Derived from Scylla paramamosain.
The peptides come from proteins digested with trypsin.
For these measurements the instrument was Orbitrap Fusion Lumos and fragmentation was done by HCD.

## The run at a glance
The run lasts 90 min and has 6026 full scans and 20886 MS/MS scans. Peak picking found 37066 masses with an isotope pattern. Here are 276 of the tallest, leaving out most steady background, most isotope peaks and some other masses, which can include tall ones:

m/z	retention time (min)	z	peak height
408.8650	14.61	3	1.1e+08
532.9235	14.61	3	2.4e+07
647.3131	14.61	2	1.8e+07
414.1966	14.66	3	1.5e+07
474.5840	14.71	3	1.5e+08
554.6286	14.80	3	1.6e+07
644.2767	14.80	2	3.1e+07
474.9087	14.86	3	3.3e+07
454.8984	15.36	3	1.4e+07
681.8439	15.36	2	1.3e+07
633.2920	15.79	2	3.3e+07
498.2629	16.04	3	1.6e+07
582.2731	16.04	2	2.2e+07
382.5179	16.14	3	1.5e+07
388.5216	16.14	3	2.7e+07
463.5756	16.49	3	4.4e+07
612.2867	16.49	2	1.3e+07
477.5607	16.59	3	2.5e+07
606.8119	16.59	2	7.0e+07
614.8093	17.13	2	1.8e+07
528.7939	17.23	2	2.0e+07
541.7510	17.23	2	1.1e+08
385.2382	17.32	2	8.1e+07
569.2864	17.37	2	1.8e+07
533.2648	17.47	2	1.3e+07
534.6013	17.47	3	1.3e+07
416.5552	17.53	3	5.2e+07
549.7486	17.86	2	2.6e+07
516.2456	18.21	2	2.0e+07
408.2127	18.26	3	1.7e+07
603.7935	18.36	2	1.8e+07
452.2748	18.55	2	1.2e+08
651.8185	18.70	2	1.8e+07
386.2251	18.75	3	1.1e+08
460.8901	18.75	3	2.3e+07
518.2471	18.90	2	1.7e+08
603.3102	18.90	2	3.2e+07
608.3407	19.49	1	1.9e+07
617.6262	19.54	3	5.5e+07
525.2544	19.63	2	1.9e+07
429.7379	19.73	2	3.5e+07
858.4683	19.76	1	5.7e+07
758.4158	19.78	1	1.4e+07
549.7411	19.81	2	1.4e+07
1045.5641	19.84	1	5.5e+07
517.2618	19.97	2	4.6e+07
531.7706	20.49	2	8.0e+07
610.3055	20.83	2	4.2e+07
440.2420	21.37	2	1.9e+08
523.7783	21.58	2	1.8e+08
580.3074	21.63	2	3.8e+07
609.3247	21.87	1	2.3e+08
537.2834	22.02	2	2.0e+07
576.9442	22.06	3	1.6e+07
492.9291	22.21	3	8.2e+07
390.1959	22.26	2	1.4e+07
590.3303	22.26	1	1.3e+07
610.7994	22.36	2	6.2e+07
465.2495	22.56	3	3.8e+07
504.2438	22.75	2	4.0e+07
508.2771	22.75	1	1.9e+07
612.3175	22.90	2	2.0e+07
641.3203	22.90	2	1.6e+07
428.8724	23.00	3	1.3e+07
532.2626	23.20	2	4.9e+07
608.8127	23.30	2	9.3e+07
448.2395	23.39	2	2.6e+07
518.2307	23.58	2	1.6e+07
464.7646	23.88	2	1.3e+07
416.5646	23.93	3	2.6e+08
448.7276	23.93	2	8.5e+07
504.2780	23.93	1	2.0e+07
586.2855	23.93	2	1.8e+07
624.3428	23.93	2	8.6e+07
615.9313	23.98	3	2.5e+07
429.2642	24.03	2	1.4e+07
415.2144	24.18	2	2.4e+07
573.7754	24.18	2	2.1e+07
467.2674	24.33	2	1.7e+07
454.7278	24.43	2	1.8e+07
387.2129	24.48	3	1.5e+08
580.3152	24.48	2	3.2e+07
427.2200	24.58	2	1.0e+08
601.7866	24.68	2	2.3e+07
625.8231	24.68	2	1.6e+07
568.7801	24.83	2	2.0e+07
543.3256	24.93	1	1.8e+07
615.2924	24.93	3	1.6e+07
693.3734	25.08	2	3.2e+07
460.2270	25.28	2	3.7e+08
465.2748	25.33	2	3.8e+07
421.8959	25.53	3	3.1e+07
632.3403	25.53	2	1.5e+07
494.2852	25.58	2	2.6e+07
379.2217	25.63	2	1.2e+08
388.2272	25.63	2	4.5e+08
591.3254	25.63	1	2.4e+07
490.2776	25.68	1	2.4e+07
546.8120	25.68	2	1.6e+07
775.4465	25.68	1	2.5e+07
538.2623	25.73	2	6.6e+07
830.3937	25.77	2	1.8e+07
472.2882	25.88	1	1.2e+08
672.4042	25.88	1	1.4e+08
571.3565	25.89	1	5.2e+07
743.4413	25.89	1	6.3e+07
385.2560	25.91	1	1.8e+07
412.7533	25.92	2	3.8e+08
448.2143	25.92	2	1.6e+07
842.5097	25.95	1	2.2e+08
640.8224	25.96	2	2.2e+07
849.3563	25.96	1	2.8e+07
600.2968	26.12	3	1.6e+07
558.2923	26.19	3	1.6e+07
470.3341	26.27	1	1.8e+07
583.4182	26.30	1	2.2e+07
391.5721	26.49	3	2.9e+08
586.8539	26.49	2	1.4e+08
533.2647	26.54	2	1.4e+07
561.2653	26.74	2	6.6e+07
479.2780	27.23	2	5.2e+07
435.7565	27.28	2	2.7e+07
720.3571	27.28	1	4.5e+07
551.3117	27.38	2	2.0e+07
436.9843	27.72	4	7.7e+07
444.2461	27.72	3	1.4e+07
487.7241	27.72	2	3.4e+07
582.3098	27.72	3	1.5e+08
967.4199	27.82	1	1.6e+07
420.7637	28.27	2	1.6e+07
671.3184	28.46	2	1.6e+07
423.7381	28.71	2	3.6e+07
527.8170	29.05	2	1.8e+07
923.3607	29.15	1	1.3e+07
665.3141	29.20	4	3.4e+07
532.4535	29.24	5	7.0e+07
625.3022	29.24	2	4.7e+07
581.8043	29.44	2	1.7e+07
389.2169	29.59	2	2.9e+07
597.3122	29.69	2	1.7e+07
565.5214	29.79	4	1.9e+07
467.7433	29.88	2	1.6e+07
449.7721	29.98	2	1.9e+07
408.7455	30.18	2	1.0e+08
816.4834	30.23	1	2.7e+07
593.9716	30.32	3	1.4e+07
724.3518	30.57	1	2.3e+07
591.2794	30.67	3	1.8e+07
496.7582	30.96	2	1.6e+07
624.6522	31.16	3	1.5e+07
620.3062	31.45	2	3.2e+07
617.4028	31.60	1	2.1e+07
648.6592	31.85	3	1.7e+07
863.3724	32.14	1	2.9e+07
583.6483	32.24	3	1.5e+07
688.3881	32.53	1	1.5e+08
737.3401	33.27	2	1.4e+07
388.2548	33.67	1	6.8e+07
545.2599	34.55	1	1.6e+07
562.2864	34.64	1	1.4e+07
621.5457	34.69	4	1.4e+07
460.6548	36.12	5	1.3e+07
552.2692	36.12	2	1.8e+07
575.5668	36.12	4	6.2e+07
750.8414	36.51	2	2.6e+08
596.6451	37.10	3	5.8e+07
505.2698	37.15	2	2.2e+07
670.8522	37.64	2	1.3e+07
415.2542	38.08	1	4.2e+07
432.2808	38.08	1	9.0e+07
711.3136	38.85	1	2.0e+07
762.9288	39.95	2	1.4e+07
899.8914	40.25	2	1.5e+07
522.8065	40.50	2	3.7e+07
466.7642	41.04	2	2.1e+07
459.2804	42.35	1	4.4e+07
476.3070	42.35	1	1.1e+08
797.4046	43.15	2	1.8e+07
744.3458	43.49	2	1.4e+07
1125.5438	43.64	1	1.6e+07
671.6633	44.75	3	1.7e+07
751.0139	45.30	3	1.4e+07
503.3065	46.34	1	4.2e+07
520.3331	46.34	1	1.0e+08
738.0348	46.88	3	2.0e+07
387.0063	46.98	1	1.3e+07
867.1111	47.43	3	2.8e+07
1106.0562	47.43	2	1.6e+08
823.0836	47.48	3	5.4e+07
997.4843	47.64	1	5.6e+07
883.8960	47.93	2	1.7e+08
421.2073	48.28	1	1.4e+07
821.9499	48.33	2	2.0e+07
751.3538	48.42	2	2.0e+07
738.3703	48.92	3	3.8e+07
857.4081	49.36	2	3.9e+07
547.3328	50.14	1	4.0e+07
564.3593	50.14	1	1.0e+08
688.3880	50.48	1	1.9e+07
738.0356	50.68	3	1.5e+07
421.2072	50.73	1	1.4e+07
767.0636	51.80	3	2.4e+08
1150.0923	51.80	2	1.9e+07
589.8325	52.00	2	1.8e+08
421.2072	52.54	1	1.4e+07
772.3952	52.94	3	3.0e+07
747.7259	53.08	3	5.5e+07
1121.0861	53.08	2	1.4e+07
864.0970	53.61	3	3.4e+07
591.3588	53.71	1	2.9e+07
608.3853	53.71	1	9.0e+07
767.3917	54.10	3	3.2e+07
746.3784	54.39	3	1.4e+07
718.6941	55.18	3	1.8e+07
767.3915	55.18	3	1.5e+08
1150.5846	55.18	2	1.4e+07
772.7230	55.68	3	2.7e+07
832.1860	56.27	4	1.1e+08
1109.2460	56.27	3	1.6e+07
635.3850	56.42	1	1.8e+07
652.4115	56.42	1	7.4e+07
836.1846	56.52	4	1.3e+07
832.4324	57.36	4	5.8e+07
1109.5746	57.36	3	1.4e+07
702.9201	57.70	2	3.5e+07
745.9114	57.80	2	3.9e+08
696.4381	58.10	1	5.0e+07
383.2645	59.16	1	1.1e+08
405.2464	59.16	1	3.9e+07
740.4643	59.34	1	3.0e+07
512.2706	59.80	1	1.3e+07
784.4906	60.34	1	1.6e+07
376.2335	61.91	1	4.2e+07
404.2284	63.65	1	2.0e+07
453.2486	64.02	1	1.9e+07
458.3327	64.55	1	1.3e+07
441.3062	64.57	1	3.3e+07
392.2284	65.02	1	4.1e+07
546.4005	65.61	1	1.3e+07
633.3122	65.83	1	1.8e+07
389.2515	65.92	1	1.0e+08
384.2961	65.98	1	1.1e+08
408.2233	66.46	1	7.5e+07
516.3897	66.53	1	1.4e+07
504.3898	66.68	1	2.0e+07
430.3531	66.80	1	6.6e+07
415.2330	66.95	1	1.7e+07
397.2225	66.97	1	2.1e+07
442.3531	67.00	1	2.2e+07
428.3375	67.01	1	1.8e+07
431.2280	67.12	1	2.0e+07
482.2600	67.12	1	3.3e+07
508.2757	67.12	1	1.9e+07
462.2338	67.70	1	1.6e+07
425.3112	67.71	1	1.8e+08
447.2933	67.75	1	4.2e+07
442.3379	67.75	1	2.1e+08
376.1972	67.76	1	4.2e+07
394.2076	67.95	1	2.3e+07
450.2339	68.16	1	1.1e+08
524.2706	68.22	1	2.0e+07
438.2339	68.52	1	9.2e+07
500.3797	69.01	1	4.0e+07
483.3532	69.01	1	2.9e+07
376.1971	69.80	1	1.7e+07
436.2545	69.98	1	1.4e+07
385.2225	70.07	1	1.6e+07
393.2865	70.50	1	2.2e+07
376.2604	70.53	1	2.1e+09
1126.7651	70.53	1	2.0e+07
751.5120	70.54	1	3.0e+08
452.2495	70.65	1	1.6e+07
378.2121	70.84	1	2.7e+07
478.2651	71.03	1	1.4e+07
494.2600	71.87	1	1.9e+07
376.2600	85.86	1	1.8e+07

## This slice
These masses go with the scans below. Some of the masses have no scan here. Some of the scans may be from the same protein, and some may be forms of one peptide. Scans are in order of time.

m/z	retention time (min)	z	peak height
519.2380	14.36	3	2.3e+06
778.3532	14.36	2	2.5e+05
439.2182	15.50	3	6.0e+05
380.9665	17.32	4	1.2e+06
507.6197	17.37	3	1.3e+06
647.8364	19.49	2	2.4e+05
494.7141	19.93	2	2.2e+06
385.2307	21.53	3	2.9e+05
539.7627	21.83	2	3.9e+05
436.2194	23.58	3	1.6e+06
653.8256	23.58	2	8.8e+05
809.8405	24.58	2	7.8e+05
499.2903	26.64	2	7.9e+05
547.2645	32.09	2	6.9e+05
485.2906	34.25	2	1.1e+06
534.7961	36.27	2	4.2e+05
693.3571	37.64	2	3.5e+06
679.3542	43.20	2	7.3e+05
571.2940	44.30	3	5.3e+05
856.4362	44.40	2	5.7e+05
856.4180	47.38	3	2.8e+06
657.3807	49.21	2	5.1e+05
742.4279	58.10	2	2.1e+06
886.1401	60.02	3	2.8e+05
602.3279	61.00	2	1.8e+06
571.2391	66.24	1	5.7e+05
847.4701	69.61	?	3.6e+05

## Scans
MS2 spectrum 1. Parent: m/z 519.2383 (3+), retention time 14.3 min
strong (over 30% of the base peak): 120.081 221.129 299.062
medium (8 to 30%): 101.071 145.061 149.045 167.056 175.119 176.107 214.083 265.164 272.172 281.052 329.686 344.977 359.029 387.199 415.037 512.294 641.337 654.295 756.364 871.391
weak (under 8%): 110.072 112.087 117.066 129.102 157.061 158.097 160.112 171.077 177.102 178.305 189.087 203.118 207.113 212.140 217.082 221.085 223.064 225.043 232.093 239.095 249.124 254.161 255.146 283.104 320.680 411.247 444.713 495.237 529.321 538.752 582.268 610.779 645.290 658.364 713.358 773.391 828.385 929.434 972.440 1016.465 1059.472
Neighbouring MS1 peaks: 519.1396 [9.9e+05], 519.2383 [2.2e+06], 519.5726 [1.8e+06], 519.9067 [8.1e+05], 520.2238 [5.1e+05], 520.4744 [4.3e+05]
Assignment: TFSGSSTDDETRPR [99%]
Ions assigned: imm. R-NH3 = 112.087, int. SG-CO = 117.066, imm. F = 120.081, int. SG = 145.061, int. ST-H2O = 171.077, y1 = 175.119, int. ST = 189.087, int. SGS-H2O = 214.083, int. TD = 217.082, a2 = 221.129, int. SGS = 232.093, b2 = 249.124, y2-H2O = 254.161, y2-NH3 = 255.146, y4(2+) = 265.164, y2 = 272.172, y5-H2O(2+) = 320.680, y5(2+) = 329.686, y6(2+) = 387.199, y3-NH3 = 411.247, y7(2+) = 444.713, y8(2+) = 495.237, y4-NH3 = 512.294, y4 = 529.321, y9(2+) = 538.752, y10(2+) = 582.268, y11(2+) = 610.779, y5-NH3 = 641.337, y12-H2O(2+) = 645.290, y12(2+) = 654.295, y5 = 658.364, y6-NH3 = 756.364, y6 = 773.391, y7-NH3 = 871.391, y8-NH3 = 972.440, y9-NH3 = 1059.472

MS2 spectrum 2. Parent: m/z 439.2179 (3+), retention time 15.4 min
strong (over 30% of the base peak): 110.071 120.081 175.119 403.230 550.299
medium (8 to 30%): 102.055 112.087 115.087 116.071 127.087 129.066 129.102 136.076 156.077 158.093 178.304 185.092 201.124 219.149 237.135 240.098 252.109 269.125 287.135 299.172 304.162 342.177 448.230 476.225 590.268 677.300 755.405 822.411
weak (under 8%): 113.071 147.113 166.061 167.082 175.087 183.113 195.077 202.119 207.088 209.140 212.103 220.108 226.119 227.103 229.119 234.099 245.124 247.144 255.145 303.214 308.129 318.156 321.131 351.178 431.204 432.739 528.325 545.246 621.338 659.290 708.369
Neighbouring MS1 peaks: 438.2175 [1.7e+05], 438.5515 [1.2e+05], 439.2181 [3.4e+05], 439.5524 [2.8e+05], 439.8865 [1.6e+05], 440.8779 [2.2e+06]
Assignment: EQVHNSAFVER [99%]
Ions assigned: a1 = 102.055, imm. H = 110.071, imm. R-NH3 = 112.087, imm. F = 120.081, y1-NH3 = 158.093, y1 = 175.119, int. VE-CO = 201.124, y3(2+) = 202.119, int. VH-CO = 209.140, int. FV-CO = 219.149, int. VE = 229.119, int. VH = 237.135, b2-H2O = 240.098, int. FV = 247.144, int. HN = 252.109, y2-NH3 = 287.135, y2 = 304.162, int. VHN = 351.178, y3 = 403.230, b4-H2O = 476.225, y4 = 550.299, b5-H2O = 590.268, y5 = 621.338, b6-H2O = 677.300, y6 = 708.369, y7 = 822.411

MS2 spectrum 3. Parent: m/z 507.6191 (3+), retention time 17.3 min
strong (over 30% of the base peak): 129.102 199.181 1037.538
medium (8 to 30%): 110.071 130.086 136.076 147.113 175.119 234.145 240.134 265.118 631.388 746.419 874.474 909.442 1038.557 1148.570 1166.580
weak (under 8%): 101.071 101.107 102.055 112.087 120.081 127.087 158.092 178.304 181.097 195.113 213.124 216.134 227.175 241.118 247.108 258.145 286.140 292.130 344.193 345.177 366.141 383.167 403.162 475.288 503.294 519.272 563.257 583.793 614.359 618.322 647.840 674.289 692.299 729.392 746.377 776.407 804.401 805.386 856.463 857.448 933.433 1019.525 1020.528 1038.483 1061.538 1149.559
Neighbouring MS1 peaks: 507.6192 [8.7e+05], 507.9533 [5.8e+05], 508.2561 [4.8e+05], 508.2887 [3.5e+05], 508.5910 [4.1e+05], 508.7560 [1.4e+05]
Assignment: LIKEYQDRLQSK [99%]
Ions assigned: imm. Q = 101.071, imm. K = 101.107, imm. E = 102.055, imm. R-NH3 = 112.087, y1-H2O = 129.102, y1-NH3 = 130.086, imm. Y = 136.076, y1 = 147.113, a2 = 199.181, y2-H2O = 216.134, b2 = 227.175, y2 = 234.145, int. KE-H2O = 240.134, int. KE = 258.145, int. YQ = 292.130, y3-H2O = 344.193, y3-NH3 = 345.177, y4 = 475.288, y8(2+) = 519.272, int. YQDR = 563.257, y9(2+) = 583.793, y5-NH3 = 614.359, y5 = 631.388, y10(2+) = 647.840, y6-NH3 = 729.392, y6 = 746.419, y7-H2O = 856.463, y7-NH3 = 857.448, y7 = 874.474, y8-H2O = 1019.525, y8 = 1037.538, y9-H2O = 1148.570, y9-NH3 = 1149.559, y9 = 1166.580

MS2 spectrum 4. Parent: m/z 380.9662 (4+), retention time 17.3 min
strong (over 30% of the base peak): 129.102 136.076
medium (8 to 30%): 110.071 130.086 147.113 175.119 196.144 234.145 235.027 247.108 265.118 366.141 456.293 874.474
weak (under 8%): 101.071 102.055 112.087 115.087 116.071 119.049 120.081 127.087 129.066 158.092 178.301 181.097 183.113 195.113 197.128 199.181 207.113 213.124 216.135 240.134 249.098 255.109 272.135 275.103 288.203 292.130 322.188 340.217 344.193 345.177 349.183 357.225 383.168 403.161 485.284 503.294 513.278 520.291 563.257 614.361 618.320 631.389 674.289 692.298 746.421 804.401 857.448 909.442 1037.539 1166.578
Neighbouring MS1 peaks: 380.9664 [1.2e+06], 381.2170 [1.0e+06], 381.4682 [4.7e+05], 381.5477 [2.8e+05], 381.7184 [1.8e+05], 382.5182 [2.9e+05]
The same neutral mass as scan 3, in a different charge state and at about the same time. The peaks in common include that scan's y1, y2, y5, y6, y7, y8 and y9.
Assignment: LIKEYQDRLQSK [99%]
Ions assigned: imm. Q = 101.071, imm. E = 102.055, imm. R-NH3 = 112.087, y1-H2O = 129.102, y1-NH3 = 130.086, imm. Y = 136.076, y1 = 147.113, a2 = 199.181, y2-H2O = 216.135, y2 = 234.145, y3-H2O = 344.193, y3-NH3 = 345.177, int. RLQS = 485.284, int. QDRL = 513.278, int. YQDR = 563.257, y5-NH3 = 614.361, y5 = 631.389, y6 = 746.421, y7-NH3 = 857.448, y7 = 874.474, y8 = 1037.539, y9 = 1166.578

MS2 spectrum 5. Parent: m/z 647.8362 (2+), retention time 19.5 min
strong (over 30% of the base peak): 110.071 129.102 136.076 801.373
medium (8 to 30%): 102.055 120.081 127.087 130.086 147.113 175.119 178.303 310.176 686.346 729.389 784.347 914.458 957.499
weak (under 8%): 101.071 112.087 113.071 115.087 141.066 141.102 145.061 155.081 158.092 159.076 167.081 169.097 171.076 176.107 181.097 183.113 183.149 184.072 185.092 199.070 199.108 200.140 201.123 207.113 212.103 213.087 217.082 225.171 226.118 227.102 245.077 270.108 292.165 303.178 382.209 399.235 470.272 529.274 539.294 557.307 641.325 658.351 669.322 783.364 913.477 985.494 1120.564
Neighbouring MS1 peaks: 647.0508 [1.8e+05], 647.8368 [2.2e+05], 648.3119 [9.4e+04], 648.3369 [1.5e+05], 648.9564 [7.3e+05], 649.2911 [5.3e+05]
Assignment: RIEASEDIAYK [99%]
Ions assigned: imm. E = 102.055, imm. R-NH3 = 112.087, y1-H2O = 129.102, y1-NH3 = 130.086, imm. Y = 136.076, int. AS-H2O = 141.066, y1 = 147.113, int. AS = 159.076, int. SE-H2O = 199.070, int. SE = 217.082, int. ED = 245.077, y2-H2O = 292.165, y2 = 310.176, b3-NH3 = 382.209, b3 = 399.235, b4 = 470.272, b5-H2O = 539.294, b5 = 557.307, a6 = 658.351, b6-NH3 = 669.322, b6 = 686.346, b7-H2O = 783.364, b7-NH3 = 784.347, b7 = 801.373, b8 = 914.458, a9 = 957.499, b9 = 985.494

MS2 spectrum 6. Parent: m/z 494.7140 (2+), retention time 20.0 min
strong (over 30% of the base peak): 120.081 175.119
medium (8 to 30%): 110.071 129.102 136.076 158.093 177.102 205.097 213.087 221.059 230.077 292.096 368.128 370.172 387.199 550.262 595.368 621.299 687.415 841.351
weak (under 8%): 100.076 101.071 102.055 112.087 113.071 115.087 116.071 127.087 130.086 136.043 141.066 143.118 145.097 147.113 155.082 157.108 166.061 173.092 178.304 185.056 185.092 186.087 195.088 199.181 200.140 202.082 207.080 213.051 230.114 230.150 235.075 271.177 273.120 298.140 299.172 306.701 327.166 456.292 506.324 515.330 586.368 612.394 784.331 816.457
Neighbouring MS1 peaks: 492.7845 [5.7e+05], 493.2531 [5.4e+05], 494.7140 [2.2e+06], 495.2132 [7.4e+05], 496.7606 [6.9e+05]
Assignment: FGM[+31.9898]AYPDR [90%]
Ions assigned: imm. R-NH3 = 112.087, imm. F = 120.081, imm. Y = 136.076, y1-H2O = 157.108, y1-NH3 = 158.093, y1 = 175.119, a2 = 177.102, int. PD-CO = 185.092, b2 = 205.097, int. M[+31.9898]A-CO = 207.080, int. PD = 213.087, int. GM[+31.9898] = 221.059, int. M[+31.9898]A = 235.075, y2-NH3 = 273.120, int. GM[+31.9898]A = 292.096, b3 = 368.128, y3-NH3 = 370.172, y3 = 387.199, y4 = 550.262, y5 = 621.299, y6 = 784.331, y7 = 841.351

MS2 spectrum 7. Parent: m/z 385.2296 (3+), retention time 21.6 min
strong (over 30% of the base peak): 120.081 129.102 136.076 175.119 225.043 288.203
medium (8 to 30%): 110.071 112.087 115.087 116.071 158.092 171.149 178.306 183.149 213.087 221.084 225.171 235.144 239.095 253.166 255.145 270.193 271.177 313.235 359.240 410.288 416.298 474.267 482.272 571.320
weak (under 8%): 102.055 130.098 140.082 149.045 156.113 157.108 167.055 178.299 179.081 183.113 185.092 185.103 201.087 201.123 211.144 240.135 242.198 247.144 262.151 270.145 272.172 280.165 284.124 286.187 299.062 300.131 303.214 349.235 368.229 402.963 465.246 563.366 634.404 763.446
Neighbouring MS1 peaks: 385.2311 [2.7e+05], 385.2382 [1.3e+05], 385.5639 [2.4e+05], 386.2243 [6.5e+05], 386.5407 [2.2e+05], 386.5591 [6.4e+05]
Assignment: KYVEAFLKR [99%]
Ions assigned: imm. E = 102.055, imm. R-NH3 = 112.087, imm. F = 120.081, imm. Y = 136.076, y1-H2O = 157.108, y1-NH3 = 158.092, y1 = 175.119, y2-NH3 = 286.187, y2 = 303.214, y3 = 416.298, y4 = 563.366, y5 = 634.404, y6 = 763.446

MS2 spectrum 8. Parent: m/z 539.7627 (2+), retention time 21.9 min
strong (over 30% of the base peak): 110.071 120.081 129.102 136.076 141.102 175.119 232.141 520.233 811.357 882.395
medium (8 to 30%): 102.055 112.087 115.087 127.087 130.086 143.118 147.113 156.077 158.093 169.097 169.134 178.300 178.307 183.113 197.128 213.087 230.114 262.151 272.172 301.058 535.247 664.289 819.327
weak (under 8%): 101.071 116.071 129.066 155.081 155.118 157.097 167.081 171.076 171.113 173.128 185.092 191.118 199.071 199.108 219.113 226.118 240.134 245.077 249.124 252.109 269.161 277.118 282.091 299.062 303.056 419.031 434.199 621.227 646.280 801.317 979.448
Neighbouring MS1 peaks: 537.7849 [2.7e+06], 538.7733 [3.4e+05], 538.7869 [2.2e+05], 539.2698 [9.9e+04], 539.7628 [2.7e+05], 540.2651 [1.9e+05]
Assignment: VPAFETSDGR [99%]
Ions assigned: imm. E = 102.055, imm. R-NH3 = 112.087, imm. F = 120.081, y1-NH3 = 158.093, a2 = 169.134, y1 = 175.119, b2 = 197.128, y2 = 232.141, y4 = 434.199, y5 = 535.247, y6-H2O = 646.280, y6 = 664.289, y7 = 811.357, y8 = 882.395, y9 = 979.448

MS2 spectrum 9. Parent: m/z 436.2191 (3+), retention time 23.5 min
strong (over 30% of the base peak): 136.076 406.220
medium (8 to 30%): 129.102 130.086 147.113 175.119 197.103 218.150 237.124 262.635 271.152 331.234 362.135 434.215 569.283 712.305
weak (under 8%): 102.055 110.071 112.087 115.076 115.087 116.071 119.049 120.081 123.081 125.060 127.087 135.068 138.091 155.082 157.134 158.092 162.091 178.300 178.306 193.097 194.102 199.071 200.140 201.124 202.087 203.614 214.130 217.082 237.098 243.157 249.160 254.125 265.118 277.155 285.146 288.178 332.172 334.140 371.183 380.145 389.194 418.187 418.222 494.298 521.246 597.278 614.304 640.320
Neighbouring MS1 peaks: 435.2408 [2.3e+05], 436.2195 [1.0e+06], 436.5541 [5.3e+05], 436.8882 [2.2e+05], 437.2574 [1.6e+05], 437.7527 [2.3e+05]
Assignment: GRGYYDTYLAK [99%]
Ions assigned: imm. R-NH3 = 112.087, y1-H2O = 129.102, y1-NH3 = 130.086, imm. Y = 136.076, y1 = 147.113, b2-NH3 = 197.103, int. DT-H2O = 199.071, y2-H2O = 200.140, y2-NH3 = 201.124, b2 = 214.130, int. DT = 217.082, y2 = 218.150, int. TY-CO = 237.124, a3 = 243.157, int. YL-CO = 249.160, b3-NH3 = 254.125, int. TY = 265.118, b3 = 271.152, int. YL = 277.155, y3 = 331.234, int. YDT-H2O = 362.135, int. YDT = 380.145, a4 = 406.220, b4 = 434.215, y4 = 494.298, a5 = 569.283, b5 = 597.278, b6 = 712.305

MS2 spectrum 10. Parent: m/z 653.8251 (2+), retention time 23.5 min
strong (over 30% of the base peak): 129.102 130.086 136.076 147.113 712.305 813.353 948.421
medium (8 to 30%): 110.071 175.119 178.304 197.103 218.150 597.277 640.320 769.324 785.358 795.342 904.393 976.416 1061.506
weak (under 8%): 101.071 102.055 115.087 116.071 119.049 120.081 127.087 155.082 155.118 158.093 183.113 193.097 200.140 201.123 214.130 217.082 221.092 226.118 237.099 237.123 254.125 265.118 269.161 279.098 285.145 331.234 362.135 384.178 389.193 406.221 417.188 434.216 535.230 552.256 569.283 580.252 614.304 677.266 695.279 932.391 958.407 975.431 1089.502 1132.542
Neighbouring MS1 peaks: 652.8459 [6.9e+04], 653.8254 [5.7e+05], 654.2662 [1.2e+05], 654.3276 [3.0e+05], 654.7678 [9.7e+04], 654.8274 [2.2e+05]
Same neutral mass as scan 9, at another charge and at about the same time. Recurring here: that scan's b2, b4, b5, b6, y1, y2 and y3.
Assignment: GRGYYDTYLAK [99%]
Ions assigned: y1-H2O = 129.102, y1-NH3 = 130.086, imm. Y = 136.076, y1 = 147.113, int. GY-CO = 193.097, b2-NH3 = 197.103, y2-H2O = 200.140, y2-NH3 = 201.123, b2 = 214.130, int. DT = 217.082, y2 = 218.150, int. GY = 221.092, int. TY-CO = 237.123, b3-NH3 = 254.125, int. TY = 265.118, int. YD = 279.098, y3 = 331.234, a4 = 406.221, b4-NH3 = 417.188, b4 = 434.216, a5 = 569.283, b5-NH3 = 580.252, b5 = 597.277, b6-NH3 = 695.279, b6 = 712.305, a7 = 785.358, b7-H2O = 795.342, b7 = 813.353, a8 = 948.421, b8-H2O = 958.407, b8 = 976.416, a9 = 1061.506, b9 = 1089.502

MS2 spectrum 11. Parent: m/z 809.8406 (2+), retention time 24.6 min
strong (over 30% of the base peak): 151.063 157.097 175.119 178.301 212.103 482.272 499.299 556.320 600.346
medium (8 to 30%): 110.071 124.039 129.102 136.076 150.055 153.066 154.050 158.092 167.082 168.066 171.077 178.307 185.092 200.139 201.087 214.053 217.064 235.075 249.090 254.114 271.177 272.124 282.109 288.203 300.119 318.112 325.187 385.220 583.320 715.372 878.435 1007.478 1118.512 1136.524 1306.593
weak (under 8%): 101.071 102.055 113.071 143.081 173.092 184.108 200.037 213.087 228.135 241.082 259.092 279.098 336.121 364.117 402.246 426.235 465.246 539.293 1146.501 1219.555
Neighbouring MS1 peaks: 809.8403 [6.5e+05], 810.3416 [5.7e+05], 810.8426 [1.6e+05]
Assignment: TM[+15.9949]SM[+15.9949]EEYDTPNLR [99%]
Ions assigned: imm. E = 102.055, imm. Y = 136.076, y1-NH3 = 158.092, y1 = 175.119, int. PN-CO = 184.108, b2-CH4SO = 185.092, int. NL-CO = 200.139, int. PN = 212.103, int. M[+15.9949]S-H2O = 217.064, int. NL = 228.135, int. M[+15.9949]S = 235.075, int. EE-H2O = 241.082, b2 = 249.090, int. EE = 259.092, y2-NH3 = 271.177, b3-CH4SO = 272.124, int. YD = 279.098, y2 = 288.203, b3-H2O = 318.112, int. PNL = 325.187, b3 = 336.121, int. SM[+15.9949]E = 364.117, y3-NH3 = 385.220, y3 = 402.246, int. TPNL = 426.235, y4-NH3 = 482.272, y4 = 499.299, y5-NH3 = 583.320, y5 = 600.346, y6 = 715.372, y7 = 878.435, y8 = 1007.478, y9-H2O = 1118.512, y9 = 1136.524, y10-CH4SO = 1219.555, y11-CH4SO = 1306.593

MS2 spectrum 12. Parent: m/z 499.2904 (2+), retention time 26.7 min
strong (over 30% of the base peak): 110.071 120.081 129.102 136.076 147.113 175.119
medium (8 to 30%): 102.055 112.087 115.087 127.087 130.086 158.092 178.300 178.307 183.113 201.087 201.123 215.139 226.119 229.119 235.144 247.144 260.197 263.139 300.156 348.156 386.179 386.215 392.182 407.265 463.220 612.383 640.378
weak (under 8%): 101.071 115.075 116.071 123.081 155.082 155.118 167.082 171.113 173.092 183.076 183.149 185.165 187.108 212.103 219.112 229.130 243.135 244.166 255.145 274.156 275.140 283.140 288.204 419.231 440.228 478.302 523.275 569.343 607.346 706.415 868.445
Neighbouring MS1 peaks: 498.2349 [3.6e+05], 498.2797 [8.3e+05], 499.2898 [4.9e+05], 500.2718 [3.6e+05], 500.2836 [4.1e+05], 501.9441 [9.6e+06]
Compared with scan 7, the neutral mass is about 156.10 Da lighter. Moved by the same mass: that scan's y2 to 147.113 (y1 here), y3 to 260.197 (y2 here), y4 to 407.265 (y3 here), y5 to 478.302 (y4 here), y6 to 607.346 (y5 here).
Assignment: KYVEAFLK [99%]
Ions assigned: imm. E = 102.055, imm. F = 120.081, y1-H2O = 129.102, y1-NH3 = 130.086, imm. Y = 136.076, y1 = 147.113, y2 = 260.197, b2-H2O = 274.156, b2-NH3 = 275.140, int. VEA = 300.156, int. EAF = 348.156, int. YVE = 392.182, y3 = 407.265, int. YVEA = 463.220, y4 = 478.302, y5 = 607.346, y6 = 706.415

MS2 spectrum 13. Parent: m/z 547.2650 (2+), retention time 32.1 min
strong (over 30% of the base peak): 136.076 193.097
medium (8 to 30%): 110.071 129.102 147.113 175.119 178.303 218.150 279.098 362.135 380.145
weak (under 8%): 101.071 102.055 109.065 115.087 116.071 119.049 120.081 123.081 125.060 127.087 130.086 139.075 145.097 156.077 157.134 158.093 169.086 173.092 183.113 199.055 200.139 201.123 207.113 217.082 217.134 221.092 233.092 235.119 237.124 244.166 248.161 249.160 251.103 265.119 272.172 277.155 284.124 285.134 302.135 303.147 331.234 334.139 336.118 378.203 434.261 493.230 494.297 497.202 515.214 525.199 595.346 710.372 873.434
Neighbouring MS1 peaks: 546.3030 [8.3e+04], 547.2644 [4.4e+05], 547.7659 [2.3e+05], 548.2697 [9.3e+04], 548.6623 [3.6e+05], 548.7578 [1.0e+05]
Compared with scan 9, this peptide measures about 213.12 Da lighter. Recurring here: scan 9's y1, y2, y3 and y4. Shifted by that mass: that scan's b4 to 221.092 (b2 here).
Assignment: GYYDTYLAK [99%]
Ions assigned: y1-H2O = 129.102, y1-NH3 = 130.086, imm. Y = 136.076, y1 = 147.113, a2 = 193.097, y2-H2O = 200.139, y2-NH3 = 201.123, int. DT = 217.082, y2 = 218.150, b2 = 221.092, int. TY-CO = 237.124, int. YL-CO = 249.160, int. YD-CO = 251.103, int. TY = 265.119, int. YL = 277.155, int. YD = 279.098, y3 = 331.234, int. YDT-H2O = 362.135, int. TYL = 378.203, int. YDT = 380.145, int. DTYL = 493.230, y4 = 494.297, y5 = 595.346, y6 = 710.372, y7 = 873.434

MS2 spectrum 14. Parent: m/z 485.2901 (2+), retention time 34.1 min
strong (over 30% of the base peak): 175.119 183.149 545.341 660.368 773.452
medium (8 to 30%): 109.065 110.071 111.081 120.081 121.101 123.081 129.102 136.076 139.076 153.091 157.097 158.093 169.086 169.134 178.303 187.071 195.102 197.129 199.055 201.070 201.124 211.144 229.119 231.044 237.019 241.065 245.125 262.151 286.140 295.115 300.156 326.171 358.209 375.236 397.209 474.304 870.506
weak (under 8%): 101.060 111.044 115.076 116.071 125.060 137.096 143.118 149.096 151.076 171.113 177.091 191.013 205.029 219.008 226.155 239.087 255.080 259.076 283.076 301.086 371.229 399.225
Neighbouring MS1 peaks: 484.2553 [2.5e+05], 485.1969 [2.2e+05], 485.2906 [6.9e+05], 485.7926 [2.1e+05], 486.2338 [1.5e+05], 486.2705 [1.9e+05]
Assignment: VPIDAVISR [99%]
Ions assigned: y1-NH3 = 158.093, a2 = 169.134, y1 = 175.119, b2 = 197.129, y2-NH3 = 245.125, y2 = 262.151, int. DAV = 286.140, int. IDA = 300.156, int. PID = 326.171, y3-NH3 = 358.209, int. AVIS = 371.229, y3 = 375.236, int. PIDA = 397.209, int. IDAV = 399.225, y4 = 474.304, y5 = 545.341, y6 = 660.368, y7 = 773.452, y8 = 870.506

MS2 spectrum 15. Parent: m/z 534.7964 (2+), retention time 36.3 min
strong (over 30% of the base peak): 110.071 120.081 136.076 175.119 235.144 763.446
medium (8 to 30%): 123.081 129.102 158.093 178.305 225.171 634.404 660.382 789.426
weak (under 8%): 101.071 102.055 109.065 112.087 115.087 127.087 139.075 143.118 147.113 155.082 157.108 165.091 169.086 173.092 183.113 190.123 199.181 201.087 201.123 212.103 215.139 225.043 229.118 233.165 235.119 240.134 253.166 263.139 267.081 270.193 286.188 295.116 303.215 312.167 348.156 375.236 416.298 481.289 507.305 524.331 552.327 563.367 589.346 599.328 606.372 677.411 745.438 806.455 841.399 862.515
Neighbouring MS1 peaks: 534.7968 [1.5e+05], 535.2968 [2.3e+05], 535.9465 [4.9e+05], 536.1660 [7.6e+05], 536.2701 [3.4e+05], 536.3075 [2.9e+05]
Assignment: not identified

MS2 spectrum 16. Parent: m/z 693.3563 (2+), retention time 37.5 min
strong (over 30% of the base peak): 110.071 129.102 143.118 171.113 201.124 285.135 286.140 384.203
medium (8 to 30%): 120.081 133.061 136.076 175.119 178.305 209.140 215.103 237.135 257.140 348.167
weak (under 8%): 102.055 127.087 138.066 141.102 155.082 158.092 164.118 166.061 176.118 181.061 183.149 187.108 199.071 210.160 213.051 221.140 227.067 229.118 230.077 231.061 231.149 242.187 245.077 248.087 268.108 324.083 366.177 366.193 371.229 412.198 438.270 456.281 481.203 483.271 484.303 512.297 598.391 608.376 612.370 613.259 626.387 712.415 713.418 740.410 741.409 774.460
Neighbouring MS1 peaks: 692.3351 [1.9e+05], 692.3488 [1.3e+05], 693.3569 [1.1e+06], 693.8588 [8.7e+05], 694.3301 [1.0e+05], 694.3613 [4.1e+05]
Assignment: AVDIKVFHVEDN [40%]; else something unlisted [60%]
Ions assigned: imm. E = 102.055, imm. H = 110.071, imm. F = 120.081, y1 = 133.061, a2 = 143.118, b2 = 171.113, int. VD-CO = 187.108, int. DI-CO = 201.124, int. HV-CO = 209.140, int. VD = 215.103, int. ED-H2O = 227.067, int. DI = 229.118, y2-H2O = 230.077, y2-NH3 = 231.061, int. HV = 237.135, int. IK = 242.187, int. ED = 245.077, y2 = 248.087, int. FH-CO = 257.140, int. FH = 285.135, b3 = 286.140, int. HVE-H2O = 348.167, int. HVE = 366.177, int. VFH = 384.203, int. VDIK = 456.281, int. HVED = 481.203, int. VFHV = 483.271, int. KVFH = 512.297, a6 = 598.391, b6-H2O = 608.376, y5 = 613.259, b6 = 626.387

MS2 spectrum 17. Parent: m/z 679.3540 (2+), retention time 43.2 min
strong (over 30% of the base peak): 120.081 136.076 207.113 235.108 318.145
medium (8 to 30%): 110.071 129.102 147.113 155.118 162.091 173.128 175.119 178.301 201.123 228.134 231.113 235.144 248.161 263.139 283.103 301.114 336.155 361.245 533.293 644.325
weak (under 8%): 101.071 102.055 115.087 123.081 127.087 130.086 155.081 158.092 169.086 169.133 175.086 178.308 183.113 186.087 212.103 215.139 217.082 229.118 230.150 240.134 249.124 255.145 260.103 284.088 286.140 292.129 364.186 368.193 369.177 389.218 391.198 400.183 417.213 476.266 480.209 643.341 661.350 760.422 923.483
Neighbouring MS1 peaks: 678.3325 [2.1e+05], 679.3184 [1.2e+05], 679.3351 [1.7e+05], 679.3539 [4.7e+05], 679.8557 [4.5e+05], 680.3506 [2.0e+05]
Assignment: SFTVYVQGDLTK [99%]
Ions assigned: imm. Q = 101.071, imm. F = 120.081, y1-H2O = 129.102, y1-NH3 = 130.086, imm. Y = 136.076, y1 = 147.113, int. QG-CO = 158.092, int. TV-CO = 173.128, int. TV-H2O = 183.113, int. QG = 186.087, int. TV = 201.123, a2 = 207.113, int. LT = 215.139, int. VQ = 228.134, int. DL = 229.118, y2-H2O = 230.150, int. FT-H2O = 231.113, b2 = 235.108, int. VY-CO = 235.144, y2 = 248.161, int. FT = 249.124, int. VY = 263.139, int. GDL = 286.140, int. QGD = 301.114, b3-H2O = 318.145, b3 = 336.155, y3 = 361.245, int. TVY = 364.186, int. YVQ = 391.198, int. VQGD = 400.183, b4-H2O = 417.213, y5 = 533.293, y6-H2O = 643.341, y6-NH3 = 644.325, y6 = 661.350, y7 = 760.422, y8 = 923.483

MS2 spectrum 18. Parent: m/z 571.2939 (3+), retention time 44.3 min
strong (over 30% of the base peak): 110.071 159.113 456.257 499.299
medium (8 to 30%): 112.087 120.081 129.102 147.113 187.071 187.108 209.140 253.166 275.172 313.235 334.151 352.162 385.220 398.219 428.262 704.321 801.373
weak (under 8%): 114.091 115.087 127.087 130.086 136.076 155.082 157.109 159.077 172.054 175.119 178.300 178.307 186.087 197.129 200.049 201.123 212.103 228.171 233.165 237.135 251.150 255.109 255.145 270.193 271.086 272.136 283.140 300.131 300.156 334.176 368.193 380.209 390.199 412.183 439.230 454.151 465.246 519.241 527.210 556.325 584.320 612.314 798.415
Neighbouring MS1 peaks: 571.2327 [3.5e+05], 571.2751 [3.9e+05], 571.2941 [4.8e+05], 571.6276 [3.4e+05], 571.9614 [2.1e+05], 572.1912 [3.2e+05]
Assignment: SVFIHVDIPGQEDGAK [99%]
Ions assigned: imm. H = 110.071, imm. F = 120.081, y1-H2O = 129.102, y1-NH3 = 130.086, y1 = 147.113, a2 = 159.113, b2 = 187.108, y2-NH3 = 201.123, y3 = 275.172, int. PGQ = 283.140, b3 = 334.176, int. HVD = 352.162, y4 = 390.199, int. FIH = 398.219, int. PGQE = 412.183, b8(2+) = 456.257, int. IHVD = 465.246, y5 = 519.241, int. PGQED = 527.210, a5 = 556.325, b5 = 584.320, y7 = 704.321, b7 = 798.415, y8 = 801.373

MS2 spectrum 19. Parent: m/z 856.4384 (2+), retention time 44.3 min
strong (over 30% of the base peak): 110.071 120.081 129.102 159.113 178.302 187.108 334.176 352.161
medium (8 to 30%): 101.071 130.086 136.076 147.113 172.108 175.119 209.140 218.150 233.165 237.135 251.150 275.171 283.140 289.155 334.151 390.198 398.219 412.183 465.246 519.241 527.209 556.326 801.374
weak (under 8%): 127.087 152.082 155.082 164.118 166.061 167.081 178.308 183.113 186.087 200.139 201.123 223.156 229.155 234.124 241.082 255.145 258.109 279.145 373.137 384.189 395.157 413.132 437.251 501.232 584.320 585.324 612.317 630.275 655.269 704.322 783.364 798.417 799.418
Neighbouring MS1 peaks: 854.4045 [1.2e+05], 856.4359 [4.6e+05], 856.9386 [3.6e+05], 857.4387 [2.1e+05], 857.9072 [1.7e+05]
The same neutral mass as scan 18, in a different charge state and at about the same time. Recurring here: scan 18's b5, b7, y1, y3, y4, y5, y7 and y8.
Assignment: SVFIHVDIPGQEDGAK [99%]
Ions assigned: imm. Q = 101.071, imm. H = 110.071, imm. F = 120.081, int. PG-CO = 127.087, y1-H2O = 129.102, y1-NH3 = 130.086, y1 = 147.113, int. PG = 155.082, a2 = 159.113, int. GQ = 186.087, b2 = 187.108, y2-H2O = 200.139, y2-NH3 = 201.123, int. HV-CO = 209.140, y2 = 218.150, int. IH-CO = 223.156, int. HV = 237.135, int. IH = 251.150, int. QE = 258.109, y3 = 275.171, int. PGQ = 283.140, b3 = 334.176, int. HVD = 352.161, int. QED = 373.137, y4 = 390.198, int. FIH = 398.219, int. PGQE = 412.183, int. IHVD = 465.246, y5-H2O = 501.232, y5 = 519.241, int. PGQED = 527.209, a5 = 556.326, b5 = 584.320, y6-NH3 = 630.275, y7 = 704.322, y8-H2O = 783.364, b7 = 798.417, y8 = 801.374

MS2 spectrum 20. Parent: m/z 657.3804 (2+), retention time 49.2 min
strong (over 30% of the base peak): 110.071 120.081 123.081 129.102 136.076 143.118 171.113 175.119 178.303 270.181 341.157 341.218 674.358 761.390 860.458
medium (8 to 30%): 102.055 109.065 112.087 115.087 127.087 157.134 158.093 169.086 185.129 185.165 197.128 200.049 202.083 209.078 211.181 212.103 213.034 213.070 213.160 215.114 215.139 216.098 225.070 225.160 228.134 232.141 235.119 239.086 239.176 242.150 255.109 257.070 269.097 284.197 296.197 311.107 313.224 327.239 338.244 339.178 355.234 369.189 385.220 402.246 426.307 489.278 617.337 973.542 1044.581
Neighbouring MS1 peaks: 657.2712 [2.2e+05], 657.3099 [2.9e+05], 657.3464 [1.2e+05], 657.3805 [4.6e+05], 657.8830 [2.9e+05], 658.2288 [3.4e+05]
Assignment: GLVALVSGGASGLGR [99%]
Ions assigned: imm. R-NH3 = 112.087, a2 = 143.118, int. AL-CO = 157.134, y1-NH3 = 158.093, b2 = 171.113, y1 = 175.119, int. AL = 185.129, int. LV-CO = 185.165, int. SGG = 202.083, int. LV = 213.160, y2-NH3 = 215.114, int. GAS = 216.098, int. GLG = 228.134, y2 = 232.141, b3 = 270.181, int. LVA = 284.197, a4 = 313.224, b4 = 341.218, y4-NH3 = 385.220, y4 = 402.246, y5 = 489.278, y7 = 617.337, y8 = 674.358, y9 = 761.390, y10 = 860.458, y11 = 973.542, y12 = 1044.581

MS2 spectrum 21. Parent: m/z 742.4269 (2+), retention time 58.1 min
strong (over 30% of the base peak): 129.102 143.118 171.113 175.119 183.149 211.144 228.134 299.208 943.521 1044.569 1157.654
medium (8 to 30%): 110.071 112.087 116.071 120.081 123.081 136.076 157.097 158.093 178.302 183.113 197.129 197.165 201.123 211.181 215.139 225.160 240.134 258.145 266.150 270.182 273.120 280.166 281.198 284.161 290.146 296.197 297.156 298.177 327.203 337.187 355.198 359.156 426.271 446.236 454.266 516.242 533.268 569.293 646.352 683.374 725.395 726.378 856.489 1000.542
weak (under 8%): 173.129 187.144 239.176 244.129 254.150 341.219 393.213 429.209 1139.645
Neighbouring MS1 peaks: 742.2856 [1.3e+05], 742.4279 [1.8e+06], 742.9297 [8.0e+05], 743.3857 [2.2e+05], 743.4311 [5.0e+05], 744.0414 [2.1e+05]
Assignment: GLGVLTSLPLSGVDR [99%]
Ions assigned: imm. R-NH3 = 112.087, int. GV-CO = 129.102, a2 = 143.118, int. GV = 157.097, y1-NH3 = 158.093, b2 = 171.113, int. SL-CO = 173.129, y1 = 175.119, int. SL-H2O = 183.113, int. LP-CO = 183.149, int. LT-CO = 187.144, int. LT-H2O = 197.129, int. SL = 201.123, int. LP = 211.144, int. LT = 215.139, b3 = 228.134, int. LSG-H2O = 240.134, int. SGV = 244.129, int. LSG = 258.145, int. LGV = 270.182, y2-NH3 = 273.120, int. SLP-H2O = 280.166, y2 = 290.146, int. SLP = 298.177, a4 = 299.208, b4 = 327.203, int. PLSG = 355.198, int. SGVD = 359.156, y4-NH3 = 429.209, y4 = 446.236, int. PLSGV = 454.266, y5-NH3 = 516.242, y5 = 533.268, int. PLSGVD = 569.293, y6 = 646.352, y7-H2O = 725.395, y7-NH3 = 726.378, y8 = 856.489, y9 = 943.521, y10 = 1044.569, y11-H2O = 1139.645, y11 = 1157.654

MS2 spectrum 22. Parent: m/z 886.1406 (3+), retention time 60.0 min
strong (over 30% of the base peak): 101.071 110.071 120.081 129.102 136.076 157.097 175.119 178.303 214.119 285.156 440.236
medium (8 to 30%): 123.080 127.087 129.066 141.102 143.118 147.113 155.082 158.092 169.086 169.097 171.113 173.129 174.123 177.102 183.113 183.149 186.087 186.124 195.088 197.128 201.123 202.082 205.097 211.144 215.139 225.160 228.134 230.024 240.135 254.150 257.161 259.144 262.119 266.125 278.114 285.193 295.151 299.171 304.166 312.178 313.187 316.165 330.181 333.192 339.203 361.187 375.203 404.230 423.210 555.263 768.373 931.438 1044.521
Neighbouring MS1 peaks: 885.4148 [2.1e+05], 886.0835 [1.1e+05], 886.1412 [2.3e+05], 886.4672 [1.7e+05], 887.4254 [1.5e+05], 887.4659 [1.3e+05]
Assignment: VGQIGFGVAVVGGVVNSALYNVDAGHR with an M+1 precursor [90%]
Ions assigned: imm. Q = 101.071, imm. H = 110.071, imm. F = 120.081, int. AG = 129.066, a2 = 129.102, imm. Y = 136.076, int. IG-CO = 143.118, b2 = 157.097, y1-NH3 = 158.092, int. IG = 171.113, y1 = 175.119, int. GF-CO = 177.102, int. GQ = 186.087, int. VN-CO = 186.124, int. GH = 195.088, int. NS = 202.082, int. GF = 205.097, int. VN = 214.119, int. GVA = 228.134, a3 = 257.161, int. GFG = 262.119, int. AGH = 266.125, int. YN = 278.114, b3 = 285.156, y2-NH3 = 295.151, int. GQI = 299.171, int. FGV = 304.166, y2 = 312.178, int. VVN = 313.187, int. GFGV = 361.187, int. IGFG = 375.203, y4-NH3 = 423.210, y4 = 440.236, y5 = 555.263, y7 = 768.373, y8 = 931.438, y9 = 1044.521

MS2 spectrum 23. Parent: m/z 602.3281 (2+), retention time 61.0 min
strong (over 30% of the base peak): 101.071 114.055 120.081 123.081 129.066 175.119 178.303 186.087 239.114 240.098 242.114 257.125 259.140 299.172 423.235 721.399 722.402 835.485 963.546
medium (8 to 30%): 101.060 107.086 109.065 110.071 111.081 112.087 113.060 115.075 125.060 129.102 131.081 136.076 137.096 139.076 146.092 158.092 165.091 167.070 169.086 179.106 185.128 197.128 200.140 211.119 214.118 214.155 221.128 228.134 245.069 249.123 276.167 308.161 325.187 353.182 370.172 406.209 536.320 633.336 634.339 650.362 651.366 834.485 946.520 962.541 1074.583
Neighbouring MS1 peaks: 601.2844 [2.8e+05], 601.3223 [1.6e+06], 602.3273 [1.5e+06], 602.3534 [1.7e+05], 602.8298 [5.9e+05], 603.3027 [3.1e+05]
Assignment: [+42.0106]-AQQLANLFTR [99%]
Ions assigned: imm. Q = 101.071, imm. R-NH3 = 112.087, b1 = 114.055, imm. F = 120.081, y1-NH3 = 158.092, y1 = 175.119, a2 = 214.118, b2 = 242.114, y2-NH3 = 259.140, y2 = 276.167, int. LAN = 299.172, b3 = 370.172, y3-NH3 = 406.209, y3 = 423.235, y4 = 536.320, y5-NH3 = 633.336, y5 = 650.362, y6 = 721.399, y7 = 834.485, y8 = 962.541

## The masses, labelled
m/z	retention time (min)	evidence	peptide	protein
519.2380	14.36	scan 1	TFSGSSTDDETRPR	N-myc downstream regulated (A0AAW0UAY8)
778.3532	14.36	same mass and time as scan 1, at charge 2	TFSGSSTDDETRPR	N-myc downstream regulated (A0AAW0UAY8)
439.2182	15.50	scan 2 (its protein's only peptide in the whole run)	EQVHNSAFVER	HSP90 (rests on one peptide)
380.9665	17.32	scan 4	LIKEYQDRLQSK	N-myc downstream regulated (A0AAW0UAY8)
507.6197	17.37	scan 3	LIKEYQDRLQSK	N-myc downstream regulated (A0AAW0UAY8)
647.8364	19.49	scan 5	RIEASEDIAYK	Prohibitin (A0AAW0UET0)
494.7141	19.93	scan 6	FGM[+31.9898]AYPDR	N-myc downstream regulated (A0AAW0UAY8)
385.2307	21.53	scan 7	KYVEAFLKR	N-myc downstream regulated (A0AAW0UAY8)
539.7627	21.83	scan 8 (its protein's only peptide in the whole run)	VPAFETSDGR	Elongation factor 1-gamma (A0AAW0UEW4) (rests on one peptide)
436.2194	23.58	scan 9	GRGYYDTYLAK	5-formyltetrahydrofolate cyclo-ligase (A0AAW0U9N3)
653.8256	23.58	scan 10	GRGYYDTYLAK	5-formyltetrahydrofolate cyclo-ligase (A0AAW0U9N3)
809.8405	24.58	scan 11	TM[+15.9949]SM[+15.9949]EEYDTPNLR	N-myc downstream regulated (A0AAW0UAY8)
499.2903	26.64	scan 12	KYVEAFLK	N-myc downstream regulated (A0AAW0UAY8)
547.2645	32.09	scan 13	GYYDTYLAK	5-formyltetrahydrofolate cyclo-ligase (A0AAW0U9N3)
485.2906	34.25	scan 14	VPIDAVISR	Tyrosinase copper-binding domain-containing protein (A0AAW0T582)
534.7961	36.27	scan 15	unlabelled	-
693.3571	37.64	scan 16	AVDIKVFHVEDN (only a guess)	Tyrosinase copper-binding domain-containing protein (A0AAW0T582), if the peptide is right
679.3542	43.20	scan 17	SFTVYVQGDLTK	N-myc downstream regulated (A0AAW0UAY8)
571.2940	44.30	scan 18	SVFIHVDIPGQEDGAK	N-myc downstream regulated (A0AAW0UAY8)
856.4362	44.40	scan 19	SVFIHVDIPGQEDGAK	N-myc downstream regulated (A0AAW0UAY8)
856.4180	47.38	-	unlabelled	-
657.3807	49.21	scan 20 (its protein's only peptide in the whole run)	GLVALVSGGASGLGR	Uncharacterized protein (A0AAW0SWF3) (rests on one peptide)
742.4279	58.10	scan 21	GLGVLTSLPLSGVDR	N-myc downstream regulated (A0AAW0UAY8)
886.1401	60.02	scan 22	VGQIGFGVAVVGGVVNSALYNVDAGHR with an M+1 precursor	Prohibitin (A0AAW0UET0)
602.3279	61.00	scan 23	[+42.0106]-AQQLANLFTR	Prohibitin (A0AAW0UET0)
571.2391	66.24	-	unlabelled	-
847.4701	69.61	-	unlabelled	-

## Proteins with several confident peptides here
- Scans 1, 3, 4, 6, 7, 11, 12, 17, 18, 19 and 21: 9 peptides of N-myc downstream regulated (O3P69_004730, A0AAW0UAY8). These scans cover residues 13-24, 60-75, 120-127, 191-202, 210-218, 288-302, 305-318 and 322-334 of its 346 residues.
- Scans 5, 22 and 23: 3 peptides of Prohibitin (O3P69_003783, A0AAW0UET0). These scans cover residues 2-38 and 243-253 of its 275 residues.
- Scans 9, 10 and 13: 2 peptides of 5-formyltetrahydrofolate cyclo-ligase (O3P69_005631, A0AAW0U9N3). These scans cover residues 44-54 of its 94 residues.